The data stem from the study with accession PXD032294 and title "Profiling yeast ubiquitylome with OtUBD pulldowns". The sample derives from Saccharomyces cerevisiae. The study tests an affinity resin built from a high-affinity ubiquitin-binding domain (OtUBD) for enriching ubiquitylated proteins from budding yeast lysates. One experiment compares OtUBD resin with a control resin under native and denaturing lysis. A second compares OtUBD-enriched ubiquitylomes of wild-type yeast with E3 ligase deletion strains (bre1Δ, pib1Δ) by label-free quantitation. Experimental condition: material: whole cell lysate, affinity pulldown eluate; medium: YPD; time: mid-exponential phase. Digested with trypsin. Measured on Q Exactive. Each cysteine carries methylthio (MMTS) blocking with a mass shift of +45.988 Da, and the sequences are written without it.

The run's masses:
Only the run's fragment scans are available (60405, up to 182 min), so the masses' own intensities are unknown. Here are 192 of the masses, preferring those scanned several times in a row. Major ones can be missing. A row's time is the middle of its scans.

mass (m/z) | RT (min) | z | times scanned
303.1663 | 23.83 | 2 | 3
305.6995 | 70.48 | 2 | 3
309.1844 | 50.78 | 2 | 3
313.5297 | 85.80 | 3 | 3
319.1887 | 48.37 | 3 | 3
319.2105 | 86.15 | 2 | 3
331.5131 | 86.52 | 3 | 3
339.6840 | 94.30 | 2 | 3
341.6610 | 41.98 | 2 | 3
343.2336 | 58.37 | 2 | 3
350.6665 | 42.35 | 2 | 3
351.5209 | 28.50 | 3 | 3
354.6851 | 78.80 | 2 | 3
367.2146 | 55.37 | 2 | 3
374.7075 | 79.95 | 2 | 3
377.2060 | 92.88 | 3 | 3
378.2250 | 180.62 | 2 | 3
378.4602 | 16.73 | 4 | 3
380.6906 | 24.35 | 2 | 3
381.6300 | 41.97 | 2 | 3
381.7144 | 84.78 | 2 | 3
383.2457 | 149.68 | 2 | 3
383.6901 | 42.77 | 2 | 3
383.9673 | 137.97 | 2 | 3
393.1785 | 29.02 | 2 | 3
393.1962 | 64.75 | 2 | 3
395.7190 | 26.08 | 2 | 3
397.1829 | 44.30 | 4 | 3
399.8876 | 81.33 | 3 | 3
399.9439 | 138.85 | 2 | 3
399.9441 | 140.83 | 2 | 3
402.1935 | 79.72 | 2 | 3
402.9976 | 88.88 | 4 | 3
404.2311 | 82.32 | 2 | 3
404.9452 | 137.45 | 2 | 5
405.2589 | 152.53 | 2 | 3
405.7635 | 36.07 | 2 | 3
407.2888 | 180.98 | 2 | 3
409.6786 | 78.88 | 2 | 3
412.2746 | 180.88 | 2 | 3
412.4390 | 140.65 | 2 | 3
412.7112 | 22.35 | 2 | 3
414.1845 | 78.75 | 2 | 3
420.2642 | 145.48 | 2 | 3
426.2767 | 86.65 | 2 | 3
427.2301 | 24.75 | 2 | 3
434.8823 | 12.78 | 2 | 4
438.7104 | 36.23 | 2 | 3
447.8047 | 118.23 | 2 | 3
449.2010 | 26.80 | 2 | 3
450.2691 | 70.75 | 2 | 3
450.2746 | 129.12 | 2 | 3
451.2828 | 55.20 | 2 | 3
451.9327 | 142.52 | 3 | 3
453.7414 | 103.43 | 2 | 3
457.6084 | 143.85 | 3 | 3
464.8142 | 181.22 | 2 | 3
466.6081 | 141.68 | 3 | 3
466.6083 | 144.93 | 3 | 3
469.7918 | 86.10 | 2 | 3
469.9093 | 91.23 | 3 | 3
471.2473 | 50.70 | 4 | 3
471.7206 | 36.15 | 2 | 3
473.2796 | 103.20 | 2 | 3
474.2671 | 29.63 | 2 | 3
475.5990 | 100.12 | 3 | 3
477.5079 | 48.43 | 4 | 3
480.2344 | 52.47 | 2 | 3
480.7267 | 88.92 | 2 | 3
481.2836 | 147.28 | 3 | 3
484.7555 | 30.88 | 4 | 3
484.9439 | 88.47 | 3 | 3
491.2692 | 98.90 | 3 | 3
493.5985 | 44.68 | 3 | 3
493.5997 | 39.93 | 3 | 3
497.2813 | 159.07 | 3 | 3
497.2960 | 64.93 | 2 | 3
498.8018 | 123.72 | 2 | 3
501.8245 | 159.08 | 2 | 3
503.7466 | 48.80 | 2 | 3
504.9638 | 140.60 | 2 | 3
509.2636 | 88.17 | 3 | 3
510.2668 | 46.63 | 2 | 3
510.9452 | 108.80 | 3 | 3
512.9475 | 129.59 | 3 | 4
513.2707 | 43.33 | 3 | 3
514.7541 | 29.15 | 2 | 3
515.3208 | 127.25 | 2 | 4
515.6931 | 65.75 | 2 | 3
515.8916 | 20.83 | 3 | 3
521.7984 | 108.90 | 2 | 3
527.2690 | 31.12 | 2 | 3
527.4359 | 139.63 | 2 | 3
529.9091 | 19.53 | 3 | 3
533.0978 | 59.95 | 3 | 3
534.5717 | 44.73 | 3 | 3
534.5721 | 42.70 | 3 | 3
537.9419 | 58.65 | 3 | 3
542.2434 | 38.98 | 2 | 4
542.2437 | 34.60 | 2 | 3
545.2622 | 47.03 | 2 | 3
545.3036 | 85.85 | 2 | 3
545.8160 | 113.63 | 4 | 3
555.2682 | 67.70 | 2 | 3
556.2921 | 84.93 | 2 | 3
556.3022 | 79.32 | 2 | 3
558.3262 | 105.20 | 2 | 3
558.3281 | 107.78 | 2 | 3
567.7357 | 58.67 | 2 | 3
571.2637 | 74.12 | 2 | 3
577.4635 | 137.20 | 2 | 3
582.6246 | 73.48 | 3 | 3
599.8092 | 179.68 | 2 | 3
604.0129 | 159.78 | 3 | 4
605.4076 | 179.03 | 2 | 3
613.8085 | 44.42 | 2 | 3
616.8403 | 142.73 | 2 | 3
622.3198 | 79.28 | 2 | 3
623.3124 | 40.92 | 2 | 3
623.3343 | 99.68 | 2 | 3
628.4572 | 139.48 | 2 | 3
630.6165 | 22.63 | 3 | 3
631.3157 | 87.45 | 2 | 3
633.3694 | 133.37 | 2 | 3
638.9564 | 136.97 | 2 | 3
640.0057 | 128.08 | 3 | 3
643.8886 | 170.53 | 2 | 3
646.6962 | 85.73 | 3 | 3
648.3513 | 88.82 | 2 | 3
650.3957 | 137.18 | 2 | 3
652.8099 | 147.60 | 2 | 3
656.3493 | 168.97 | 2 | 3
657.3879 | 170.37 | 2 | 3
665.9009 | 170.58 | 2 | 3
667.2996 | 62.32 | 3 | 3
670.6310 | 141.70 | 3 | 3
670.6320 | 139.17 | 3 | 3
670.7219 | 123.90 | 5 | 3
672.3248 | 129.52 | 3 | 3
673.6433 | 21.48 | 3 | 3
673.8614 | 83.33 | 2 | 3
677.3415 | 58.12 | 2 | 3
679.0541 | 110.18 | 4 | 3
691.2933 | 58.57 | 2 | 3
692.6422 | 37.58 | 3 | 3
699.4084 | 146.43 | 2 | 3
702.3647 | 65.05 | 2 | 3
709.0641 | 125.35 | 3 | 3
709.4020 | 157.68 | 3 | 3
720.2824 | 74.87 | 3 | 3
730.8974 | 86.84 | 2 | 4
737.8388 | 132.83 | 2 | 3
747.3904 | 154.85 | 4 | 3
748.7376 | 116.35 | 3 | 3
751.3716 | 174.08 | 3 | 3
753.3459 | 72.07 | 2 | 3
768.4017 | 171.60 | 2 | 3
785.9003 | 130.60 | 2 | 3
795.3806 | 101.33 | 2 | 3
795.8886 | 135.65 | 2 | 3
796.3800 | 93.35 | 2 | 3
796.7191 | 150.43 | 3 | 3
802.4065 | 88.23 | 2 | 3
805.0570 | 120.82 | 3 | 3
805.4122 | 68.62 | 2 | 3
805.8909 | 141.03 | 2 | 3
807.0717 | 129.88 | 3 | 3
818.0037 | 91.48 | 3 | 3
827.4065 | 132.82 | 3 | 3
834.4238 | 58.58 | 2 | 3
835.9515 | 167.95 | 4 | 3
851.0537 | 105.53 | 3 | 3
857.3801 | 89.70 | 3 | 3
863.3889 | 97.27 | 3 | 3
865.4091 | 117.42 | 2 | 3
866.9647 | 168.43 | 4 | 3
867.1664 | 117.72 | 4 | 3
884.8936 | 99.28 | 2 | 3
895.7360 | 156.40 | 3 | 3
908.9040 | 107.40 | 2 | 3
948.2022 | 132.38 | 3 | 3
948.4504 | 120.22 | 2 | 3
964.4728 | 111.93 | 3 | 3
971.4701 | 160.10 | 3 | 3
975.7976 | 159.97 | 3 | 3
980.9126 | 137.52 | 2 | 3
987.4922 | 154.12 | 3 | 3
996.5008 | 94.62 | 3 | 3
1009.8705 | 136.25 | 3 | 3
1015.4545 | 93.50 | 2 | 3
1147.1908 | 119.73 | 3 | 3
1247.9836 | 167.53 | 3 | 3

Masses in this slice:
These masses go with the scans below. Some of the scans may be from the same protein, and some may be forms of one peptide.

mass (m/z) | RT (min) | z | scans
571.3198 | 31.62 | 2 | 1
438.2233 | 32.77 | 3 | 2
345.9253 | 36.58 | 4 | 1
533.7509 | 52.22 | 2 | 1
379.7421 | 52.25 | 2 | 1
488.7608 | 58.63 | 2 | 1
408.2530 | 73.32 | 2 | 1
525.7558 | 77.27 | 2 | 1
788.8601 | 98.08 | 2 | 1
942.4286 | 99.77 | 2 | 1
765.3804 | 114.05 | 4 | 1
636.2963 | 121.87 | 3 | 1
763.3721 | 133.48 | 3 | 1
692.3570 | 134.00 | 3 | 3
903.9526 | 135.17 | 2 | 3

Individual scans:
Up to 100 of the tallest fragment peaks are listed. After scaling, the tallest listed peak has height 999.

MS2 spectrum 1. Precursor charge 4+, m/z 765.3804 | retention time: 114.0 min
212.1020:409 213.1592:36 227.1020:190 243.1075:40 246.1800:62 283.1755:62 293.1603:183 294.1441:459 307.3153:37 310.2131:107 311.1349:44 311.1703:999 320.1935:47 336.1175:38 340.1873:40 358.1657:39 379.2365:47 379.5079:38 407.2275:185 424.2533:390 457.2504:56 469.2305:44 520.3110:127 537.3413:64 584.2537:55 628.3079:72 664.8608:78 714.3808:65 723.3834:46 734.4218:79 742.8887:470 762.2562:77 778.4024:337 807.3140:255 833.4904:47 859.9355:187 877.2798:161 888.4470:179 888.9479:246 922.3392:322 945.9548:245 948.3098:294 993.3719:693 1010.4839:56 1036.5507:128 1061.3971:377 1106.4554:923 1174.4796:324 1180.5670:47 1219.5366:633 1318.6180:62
What it could be:
1. GLQNSSLPELEDGYAGGYQSLRPSHNLR | very likely, 90%
From: Vacuolar basic amino acid transporter VSB1 (VSB1, P53273)
Fragment assignments:
742.8887 y13++
778.4024 y14++
888.9479 y16++ 13C
945.9548 y17++
859.9355 y15++
888.4470 y16++
714.3808 y12++
1010.4839 y18++
723.3834 y6

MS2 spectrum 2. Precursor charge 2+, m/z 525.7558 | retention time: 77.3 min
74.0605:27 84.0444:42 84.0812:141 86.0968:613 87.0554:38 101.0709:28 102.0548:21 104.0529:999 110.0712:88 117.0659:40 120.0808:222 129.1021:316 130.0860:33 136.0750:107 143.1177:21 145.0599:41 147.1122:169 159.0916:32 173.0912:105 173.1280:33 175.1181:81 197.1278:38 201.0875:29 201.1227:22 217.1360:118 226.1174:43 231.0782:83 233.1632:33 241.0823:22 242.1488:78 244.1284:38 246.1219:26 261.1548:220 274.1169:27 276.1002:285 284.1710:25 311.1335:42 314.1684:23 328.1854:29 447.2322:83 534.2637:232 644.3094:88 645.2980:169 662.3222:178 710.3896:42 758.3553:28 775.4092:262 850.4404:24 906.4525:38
What it could be:
1. SGMLQSWNK | near certain, 99%
From: Beta-glucan synthesis-associated protein KRE6 (KRE6, P32486)
Fragment assignments:
104.0529 M immonium
86.0968 L/I immonium
129.1021 y1-H2O
276.1002 b3
775.4092 y6
534.2637 y4
261.1548 y2
662.3222 y5
147.1122 y1
645.2980 y5-NH3
84.0812 K-NH3 immonium
644.3094 y5-H2O
447.2322 y3
242.1488 int. LQ
84.0444 Q-NH3 immonium
145.0599 b2
117.0659 a2
906.4525 y7
244.1284 y2-NH3
87.0554 N immonium
130.0860 y1-NH3
159.0916 W immonium
101.0709 Q immonium
274.1169 int. SW
246.1219 int. SW-CO

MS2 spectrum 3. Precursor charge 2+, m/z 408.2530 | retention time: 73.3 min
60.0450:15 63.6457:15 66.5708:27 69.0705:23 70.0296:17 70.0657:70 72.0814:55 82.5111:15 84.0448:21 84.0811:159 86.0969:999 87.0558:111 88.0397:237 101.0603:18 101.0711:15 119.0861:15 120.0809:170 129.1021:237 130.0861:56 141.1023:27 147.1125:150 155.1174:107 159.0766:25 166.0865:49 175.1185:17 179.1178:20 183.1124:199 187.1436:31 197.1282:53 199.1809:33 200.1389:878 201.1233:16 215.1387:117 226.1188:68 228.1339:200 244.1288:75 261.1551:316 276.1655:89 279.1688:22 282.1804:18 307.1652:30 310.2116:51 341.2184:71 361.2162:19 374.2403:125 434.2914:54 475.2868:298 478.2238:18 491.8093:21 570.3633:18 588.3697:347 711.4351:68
What it could be:
1. NLITLNK | near certain, 98%
From: Elongator complex protein 1 (IKI3, Q06706)
Fragment assignments:
86.0969 L/I immonium
200.1389 a2
588.3697 y5
261.1551 y2
475.2868 y4
129.1021 y1-H2O
228.1339 b2
84.0811 K-NH3 immonium
147.1125 y1
374.2403 y3
215.1387 int. IT
87.0558 a1
244.1288 y2-NH3
341.2184 b3
130.0861 y1-NH3
197.1282 int. IT-H2O
187.1436 int. IT-CO
570.3633 y5-H2O

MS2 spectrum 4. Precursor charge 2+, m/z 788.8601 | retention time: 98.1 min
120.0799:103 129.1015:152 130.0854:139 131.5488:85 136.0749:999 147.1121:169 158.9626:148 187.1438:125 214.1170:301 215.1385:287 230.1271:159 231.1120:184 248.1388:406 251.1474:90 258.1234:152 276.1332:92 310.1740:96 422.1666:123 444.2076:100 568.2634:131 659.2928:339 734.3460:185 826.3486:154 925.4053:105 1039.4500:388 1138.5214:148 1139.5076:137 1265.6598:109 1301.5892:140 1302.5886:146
What it could be:
1. QFYVNVEEEEYK | near certain, 99%
From: ATP-dependent RNA helicase eIF4A (TIF1, P10081)
Fragment assignments:
136.0749 Y immonium
248.1388 a2
1039.4500 y8
214.1170 int. VN
734.3460 b6-NH3
147.1121 y1
826.3486 y6
129.1015 y1-H2O
258.1234 b2-H2O
1138.5214 b9
1302.5886 y10 13C
1301.5892 y10
130.0854 y1-NH3
568.2634 y4
422.1666 b3-NH3
925.4053 y7
120.0799 F immonium
310.1740 y2
276.1332 b2

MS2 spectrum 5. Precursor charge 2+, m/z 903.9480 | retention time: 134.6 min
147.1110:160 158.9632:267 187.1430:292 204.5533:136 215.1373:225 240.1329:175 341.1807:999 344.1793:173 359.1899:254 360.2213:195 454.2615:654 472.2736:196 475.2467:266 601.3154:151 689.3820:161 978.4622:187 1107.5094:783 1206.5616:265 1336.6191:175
What it could be: no peptide assigned

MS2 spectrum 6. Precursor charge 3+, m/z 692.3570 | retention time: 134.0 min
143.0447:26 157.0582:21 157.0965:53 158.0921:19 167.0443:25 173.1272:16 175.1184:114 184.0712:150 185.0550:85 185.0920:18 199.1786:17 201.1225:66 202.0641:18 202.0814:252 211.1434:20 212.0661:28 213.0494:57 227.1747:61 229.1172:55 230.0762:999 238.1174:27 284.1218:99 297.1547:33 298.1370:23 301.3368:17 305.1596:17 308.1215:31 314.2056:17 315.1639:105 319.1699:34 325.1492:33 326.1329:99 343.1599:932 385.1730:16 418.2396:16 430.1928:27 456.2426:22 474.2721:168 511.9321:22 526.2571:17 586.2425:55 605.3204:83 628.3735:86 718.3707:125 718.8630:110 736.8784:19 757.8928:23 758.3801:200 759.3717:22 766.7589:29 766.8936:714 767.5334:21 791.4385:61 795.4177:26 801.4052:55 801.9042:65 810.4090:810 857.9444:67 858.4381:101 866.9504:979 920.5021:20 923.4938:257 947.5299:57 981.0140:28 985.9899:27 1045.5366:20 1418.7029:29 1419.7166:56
What it could be:
1. NDILSPPEFDRYPLVGSR | near certain, 99%
From: Beta-glucan synthesis-associated protein KRE6 (KRE6, P32486)
Fragment assignments:
230.0762 b2
866.9504 y15++
343.1599 b3
810.4090 y14++
766.8936 y13++
923.4938 y16++
202.0814 a2
758.3801 y13-NH3++
474.2721 y8++
718.3707 y12++
175.1184 y1
315.1639 a3
858.4381 y15-NH3++
326.1329 b3-NH3
628.3735 y6
605.3204 y10++
857.9444 y15-H2O++
201.1225 int. LS
801.9042 y14-H2O++ 13C
791.4385 y7
227.1747 int. IL
213.0494 b2-NH3
947.5299 y8
229.1172 int. DI
801.4052 y14-H2O++
157.0965 int. VG
319.1699 y3
325.1492 b3-H2O
1418.7029 y12-NH3
212.0661 b2-H2O
981.0140 y17++
757.8928 y13-H2O++
456.2426 b4
211.1434 int. PL
1045.5366 y9-NH3
158.0921 y1-NH3
185.0920 int. SP
314.2056 int. ILS
199.1786 int. IL-CO
173.1272 int. LS-CO
418.2396 y4

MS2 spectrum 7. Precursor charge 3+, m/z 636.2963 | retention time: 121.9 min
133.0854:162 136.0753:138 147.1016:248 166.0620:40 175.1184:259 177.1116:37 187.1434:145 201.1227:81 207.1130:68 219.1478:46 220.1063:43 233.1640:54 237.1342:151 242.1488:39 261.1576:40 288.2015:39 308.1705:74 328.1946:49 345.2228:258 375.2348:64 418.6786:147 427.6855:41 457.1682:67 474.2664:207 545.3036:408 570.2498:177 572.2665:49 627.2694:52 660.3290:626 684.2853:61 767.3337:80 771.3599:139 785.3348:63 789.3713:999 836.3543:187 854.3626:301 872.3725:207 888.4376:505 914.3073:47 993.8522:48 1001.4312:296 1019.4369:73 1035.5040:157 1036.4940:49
What it could be:
1. VHACIGGTSFVEDAEGLR | near certain, 99%
From: ATP-dependent RNA helicase eIF4A (TIF1, P10081)
Fragment assignments:
789.3713 y7
660.3290 y6
888.4376 y8
545.3036 y5
854.3626 b9-H2O
1001.4312 b10-H2O
175.1184 y1
345.2228 y3
474.2664 y4
872.3725 b9
570.2498 b5
1035.5040 y9
237.1342 b2
771.3599 y7-H2O
767.3337 b8-H2O
308.1705 b3
1019.4369 b10
457.1682 b4
785.3348 b8
684.2853 b7
627.2694 b6
328.1946 y3-NH3
427.6855 b9-H2O++
288.2015 y2

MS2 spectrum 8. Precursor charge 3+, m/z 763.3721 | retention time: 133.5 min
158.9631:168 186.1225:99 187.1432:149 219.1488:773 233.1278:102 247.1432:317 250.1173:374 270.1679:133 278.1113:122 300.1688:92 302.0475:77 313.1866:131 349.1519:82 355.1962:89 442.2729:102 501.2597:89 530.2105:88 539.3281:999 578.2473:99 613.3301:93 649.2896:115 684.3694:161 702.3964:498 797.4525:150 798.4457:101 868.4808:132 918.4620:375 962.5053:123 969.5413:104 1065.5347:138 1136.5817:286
What it could be:
1. NYADPEKDSIN[Deamidated]ATALAFGYVK | very likely, 85%
From: Mediator of RNA polymerase II transcription subunit 16 (SIN4, P32259)
Fragment assignments:
250.1173 a2
684.3694 y6
797.4525 y7
868.4808 y8
278.1113 b2
969.5413 y9
613.3301 y5
349.1519 b3

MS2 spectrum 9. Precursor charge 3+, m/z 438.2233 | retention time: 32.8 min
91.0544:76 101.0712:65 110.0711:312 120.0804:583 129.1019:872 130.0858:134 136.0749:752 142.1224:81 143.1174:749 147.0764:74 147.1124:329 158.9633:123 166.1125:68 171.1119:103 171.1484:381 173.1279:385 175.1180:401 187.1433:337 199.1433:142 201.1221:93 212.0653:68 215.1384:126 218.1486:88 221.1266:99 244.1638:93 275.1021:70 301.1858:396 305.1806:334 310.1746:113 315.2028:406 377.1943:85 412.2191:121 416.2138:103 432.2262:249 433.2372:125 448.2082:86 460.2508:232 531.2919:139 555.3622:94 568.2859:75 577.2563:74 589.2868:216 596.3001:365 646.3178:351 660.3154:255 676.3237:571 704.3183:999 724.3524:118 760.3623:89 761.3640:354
What it could be:
1. LKEAM[Oxidation]GAYQSAK | near certain, 99%
From: Elongator complex protein 1 (IKI3, Q06706)
Fragment assignments:
129.1019 y1-H2O
136.0749 Y immonium
596.3001 y5
646.3178 b6
305.1806 y3
147.1124 y1
130.0858 y1-NH3
433.2372 y4
724.3524 y7
416.2138 y4-NH3
201.1221 y2-NH3
218.1486 y2
101.0712 Q immonium

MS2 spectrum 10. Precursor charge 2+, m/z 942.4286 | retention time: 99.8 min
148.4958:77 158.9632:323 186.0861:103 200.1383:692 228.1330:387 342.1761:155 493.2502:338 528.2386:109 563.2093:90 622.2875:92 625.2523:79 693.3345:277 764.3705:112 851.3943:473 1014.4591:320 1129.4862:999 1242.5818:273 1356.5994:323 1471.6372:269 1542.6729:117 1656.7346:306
What it could be:
1. NINADNIDYSAAEGFNR | near certain, 99%
From: Vacuolar basic amino acid transporter VSB1 (VSB1, P53273)
Fragment assignments:
1129.4862 y10
200.1383 a2
851.3943 y8
228.1330 b2
493.2502 y4
1356.5994 y12
1014.4591 y9
693.3345 y6
1242.5818 y11
1471.6372 y13
342.1761 b3
1542.6729 y14
764.3705 y7
528.2386 b5
186.0861 int. NA
622.2875 y5
625.2523 b6-NH3

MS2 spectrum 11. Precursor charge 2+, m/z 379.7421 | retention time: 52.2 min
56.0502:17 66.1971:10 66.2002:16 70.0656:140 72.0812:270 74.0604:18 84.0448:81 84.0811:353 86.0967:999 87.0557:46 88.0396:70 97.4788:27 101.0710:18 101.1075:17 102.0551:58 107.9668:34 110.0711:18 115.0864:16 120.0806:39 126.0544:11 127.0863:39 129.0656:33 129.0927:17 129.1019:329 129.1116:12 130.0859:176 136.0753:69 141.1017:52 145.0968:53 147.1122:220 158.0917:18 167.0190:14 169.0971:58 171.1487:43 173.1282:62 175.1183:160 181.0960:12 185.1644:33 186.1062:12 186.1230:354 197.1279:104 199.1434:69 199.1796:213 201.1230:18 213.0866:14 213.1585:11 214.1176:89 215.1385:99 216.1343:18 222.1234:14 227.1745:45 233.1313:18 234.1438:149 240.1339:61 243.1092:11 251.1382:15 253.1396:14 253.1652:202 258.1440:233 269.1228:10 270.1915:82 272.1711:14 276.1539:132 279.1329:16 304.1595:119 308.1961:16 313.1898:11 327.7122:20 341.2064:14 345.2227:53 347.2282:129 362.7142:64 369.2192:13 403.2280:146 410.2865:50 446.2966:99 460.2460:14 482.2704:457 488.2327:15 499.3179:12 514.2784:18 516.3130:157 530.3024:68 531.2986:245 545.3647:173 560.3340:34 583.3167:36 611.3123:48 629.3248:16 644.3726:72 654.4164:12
What it could be:
1. NVVVLSK | near certain, 98%
From: Elongator complex protein 1 (IKI3, Q06706)
Fragment assignments:
86.0967 L/I immonium
186.1230 a2
84.0811 K-NH3 immonium
129.1019 y1-H2O
72.0812 V immonium
147.1122 y1
130.0859 y1-NH3
545.3647 y5
234.1438 y2
347.2282 y3
215.1385 y4-NH3++
446.2966 y4
214.1176 b2
87.0557 a1
216.1343 y2-H2O
101.1075 K immonium
313.1898 b3

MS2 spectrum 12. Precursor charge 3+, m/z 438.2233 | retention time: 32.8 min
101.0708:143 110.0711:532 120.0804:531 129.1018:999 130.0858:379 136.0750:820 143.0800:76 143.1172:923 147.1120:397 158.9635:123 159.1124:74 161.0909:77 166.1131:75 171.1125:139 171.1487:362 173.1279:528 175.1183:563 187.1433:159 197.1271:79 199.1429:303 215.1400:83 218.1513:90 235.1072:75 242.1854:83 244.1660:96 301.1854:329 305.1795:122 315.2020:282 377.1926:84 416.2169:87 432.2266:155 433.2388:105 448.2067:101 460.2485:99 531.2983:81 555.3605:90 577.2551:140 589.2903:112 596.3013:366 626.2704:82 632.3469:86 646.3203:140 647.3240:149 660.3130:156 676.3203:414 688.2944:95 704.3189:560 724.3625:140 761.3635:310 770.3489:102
Same precursor as scan 9 and at about the same time. Shared peaks include scan 9's b6, y1, y2, y3, y4, y5 and y7.
What it could be:
1. LKEAM[Oxidation]GAYQSAK | near certain, 99%
From: Elongator complex protein 1 (IKI3, Q06706)
Fragment assignments:
129.1018 y1-H2O
136.0750 Y immonium
147.1120 y1
130.0858 y1-NH3
596.3013 y5
101.0708 Q immonium
724.3625 y7
646.3203 b6
305.1795 y3
433.2388 y4
218.1513 y2
416.2169 y4-NH3
242.1854 b2

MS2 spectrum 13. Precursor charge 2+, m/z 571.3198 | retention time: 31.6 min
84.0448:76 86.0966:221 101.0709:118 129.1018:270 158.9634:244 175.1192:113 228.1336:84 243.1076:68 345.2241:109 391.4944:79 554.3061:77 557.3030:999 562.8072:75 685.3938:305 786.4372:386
What it could be:
1. LNQTKPDAVR | near certain, 99%
From: Elongator complex protein 1 (IKI3, Q06706)
Fragment assignments:
557.3030 y5
786.4372 y7
685.3938 y6
86.0966 L/I immonium
101.0709 Q immonium
175.1192 y1
345.2241 y3
228.1336 b2
84.0448 Q-NH3 immonium
562.8072 parent-NH3++
243.1076 int. NQ

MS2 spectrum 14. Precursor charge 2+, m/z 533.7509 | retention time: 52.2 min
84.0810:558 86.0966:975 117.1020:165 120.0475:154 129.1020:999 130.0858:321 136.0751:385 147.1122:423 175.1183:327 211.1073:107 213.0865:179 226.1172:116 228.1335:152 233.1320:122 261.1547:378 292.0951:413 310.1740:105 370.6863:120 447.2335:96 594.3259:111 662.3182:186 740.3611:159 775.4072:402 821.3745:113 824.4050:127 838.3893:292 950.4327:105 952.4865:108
Compared with scan 2, this peptide measures about 15.99 Da heavier. The peaks in common include that scan's y1, y2, y3, y5 and y6. Shifted by that mass: scan 2's b3 to 292.0951.
What it could be:
1. SGM[Oxidation]LQSWNK | near certain, 99%
From: Beta-glucan synthesis-associated protein KRE6 (KRE6, P32486)
Fragment assignments:
129.1020 y1-H2O
86.0966 L/I immonium
84.0810 K-NH3 immonium
147.1122 y1
292.0951 b3
775.4072 y6
261.1547 y2
130.0858 y1-NH3
662.3182 y5
447.2335 y3

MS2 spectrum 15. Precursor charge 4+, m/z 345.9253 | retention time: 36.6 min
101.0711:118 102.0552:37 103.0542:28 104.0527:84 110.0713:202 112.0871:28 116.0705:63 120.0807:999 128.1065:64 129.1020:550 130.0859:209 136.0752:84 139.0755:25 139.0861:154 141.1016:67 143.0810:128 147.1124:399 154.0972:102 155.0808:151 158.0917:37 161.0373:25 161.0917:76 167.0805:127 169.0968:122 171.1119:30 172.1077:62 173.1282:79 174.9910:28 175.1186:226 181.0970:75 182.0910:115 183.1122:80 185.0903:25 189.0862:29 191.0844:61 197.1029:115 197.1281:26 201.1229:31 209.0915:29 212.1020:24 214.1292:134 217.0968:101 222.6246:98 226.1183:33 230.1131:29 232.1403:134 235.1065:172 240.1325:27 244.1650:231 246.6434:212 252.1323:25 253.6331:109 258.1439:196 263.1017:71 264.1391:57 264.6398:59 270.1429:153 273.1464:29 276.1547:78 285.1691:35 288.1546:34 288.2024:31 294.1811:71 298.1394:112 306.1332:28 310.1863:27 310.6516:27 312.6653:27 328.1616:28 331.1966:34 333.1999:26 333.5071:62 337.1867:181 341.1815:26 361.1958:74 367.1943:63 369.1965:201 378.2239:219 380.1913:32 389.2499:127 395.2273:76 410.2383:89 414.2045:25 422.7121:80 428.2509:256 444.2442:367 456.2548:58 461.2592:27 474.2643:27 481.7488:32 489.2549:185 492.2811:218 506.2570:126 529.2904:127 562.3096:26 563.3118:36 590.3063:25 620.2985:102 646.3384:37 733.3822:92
What it could be:
1. VTSMTQLNHHGR | near certain, 99%
From: Beta-glucan synthesis-associated protein KRE6 (KRE6, P32486)
Fragment assignments:
175.1186 y1
110.0713 H immonium
369.1965 y3
270.1429 b3-H2O
232.1403 y2
214.1292 y2-H2O
506.2570 y4
101.0711 Q immonium
253.6331 y4++
620.2985 y5
733.3822 y6
104.0527 M immonium
183.1122 b2-H2O
422.7121 y7-NH3++
173.1282 a2
367.1943 y6++
158.0917 y1-NH3
288.1546 b3
481.7488 y8++
201.1229 b2
112.0871 R-NH3 immonium
310.6516 y5++

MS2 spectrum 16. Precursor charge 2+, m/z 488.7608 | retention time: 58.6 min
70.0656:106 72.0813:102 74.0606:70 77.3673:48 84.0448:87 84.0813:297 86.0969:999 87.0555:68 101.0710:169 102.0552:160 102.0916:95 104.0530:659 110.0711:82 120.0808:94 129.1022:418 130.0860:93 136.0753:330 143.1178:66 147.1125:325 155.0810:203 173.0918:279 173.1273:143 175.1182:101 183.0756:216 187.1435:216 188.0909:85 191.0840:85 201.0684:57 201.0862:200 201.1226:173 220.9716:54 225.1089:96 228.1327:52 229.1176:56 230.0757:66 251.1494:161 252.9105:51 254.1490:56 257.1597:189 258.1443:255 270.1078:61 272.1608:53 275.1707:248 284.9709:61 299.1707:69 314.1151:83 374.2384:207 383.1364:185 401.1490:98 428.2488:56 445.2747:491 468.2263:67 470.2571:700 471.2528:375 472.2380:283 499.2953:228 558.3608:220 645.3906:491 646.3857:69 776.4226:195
What it could be:
1. EAMSIAVQK | near certain, 99%
From: Elongator complex protein 1 (IKI3, Q06706)
Fragment assignments:
86.0969 L/I immonium
104.0530 M immonium
645.3906 y6
445.2747 y4
129.1022 y1-H2O
147.1125 y1
84.0813 K-NH3 immonium
173.0918 a2
258.1443 y2-NH3
275.1707 y2
558.3608 y5
183.0756 b2-H2O
374.2384 y3
201.0862 b2
257.1597 y2-H2O
201.1226 int. SI
101.0710 Q immonium
102.0552 a1
173.1273 int. SI-CO
72.0813 V immonium
401.1490 b4-H2O
130.0860 y1-NH3
84.0448 E-H2O immonium
314.1151 b3-H2O
299.1707 int. AVQ
428.2488 y4-NH3
254.1490 int. SIA-H2O
272.1608 int. SIA
228.1327 int. VQ

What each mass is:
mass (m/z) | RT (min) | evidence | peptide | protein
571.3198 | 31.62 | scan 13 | LNQTKPDAVR | IKI3
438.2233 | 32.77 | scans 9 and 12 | LKEAM[Oxidation]GAYQSAK | IKI3
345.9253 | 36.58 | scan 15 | VTSMTQLNHHGR | KRE6
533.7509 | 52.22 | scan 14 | SGM[Oxidation]LQSWNK | KRE6
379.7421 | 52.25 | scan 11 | NVVVLSK | IKI3
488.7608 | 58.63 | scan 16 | EAMSIAVQK | IKI3
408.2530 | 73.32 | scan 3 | NLITLNK | IKI3
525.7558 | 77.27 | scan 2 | SGMLQSWNK | KRE6
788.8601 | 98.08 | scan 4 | QFYVNVEEEEYK | TIF1
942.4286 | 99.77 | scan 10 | NINADNIDYSAAEGFNR | VSB1
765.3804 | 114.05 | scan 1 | GLQNSSLPELEDGYAGGYQSLRPSHNLR | VSB1
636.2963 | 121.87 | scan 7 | VHACIGGTSFVEDAEGLR | TIF1
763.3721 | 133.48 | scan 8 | NYADPEKDSIN[Deamidated]ATALAFGYVK | SIN4
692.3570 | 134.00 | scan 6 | NDILSPPEFDRYPLVGSR | KRE6
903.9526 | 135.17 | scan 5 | unknown | -

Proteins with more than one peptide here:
- Scans 1 and 10: 2 peptides of Vacuolar basic amino acid transporter VSB1 (VSB1, P53273). These scans cover residues 162-189 and 716-732 of its 1036 residues.
- Scans 2, 6, 14 and 15: 3 peptides of Beta-glucan synthesis-associated protein KRE6 (KRE6, P32486). These scans cover residues 144-173 and 393-401 of its 720 residues.
- Scans 3, 9, 11, 12, 13 and 16: 5 peptides of Elongator complex protein 1 (IKI3, Q06706). These scans cover residues 20-26, 165-171, 1051-1062, 1066-1074 and 1266-1275 of its 1349 residues.
- Scans 4 and 7: 2 peptides of ATP-dependent RNA helicase eIF4A (TIF1, P10081). These scans cover residues 121-138 and 236-247 of its 395 residues.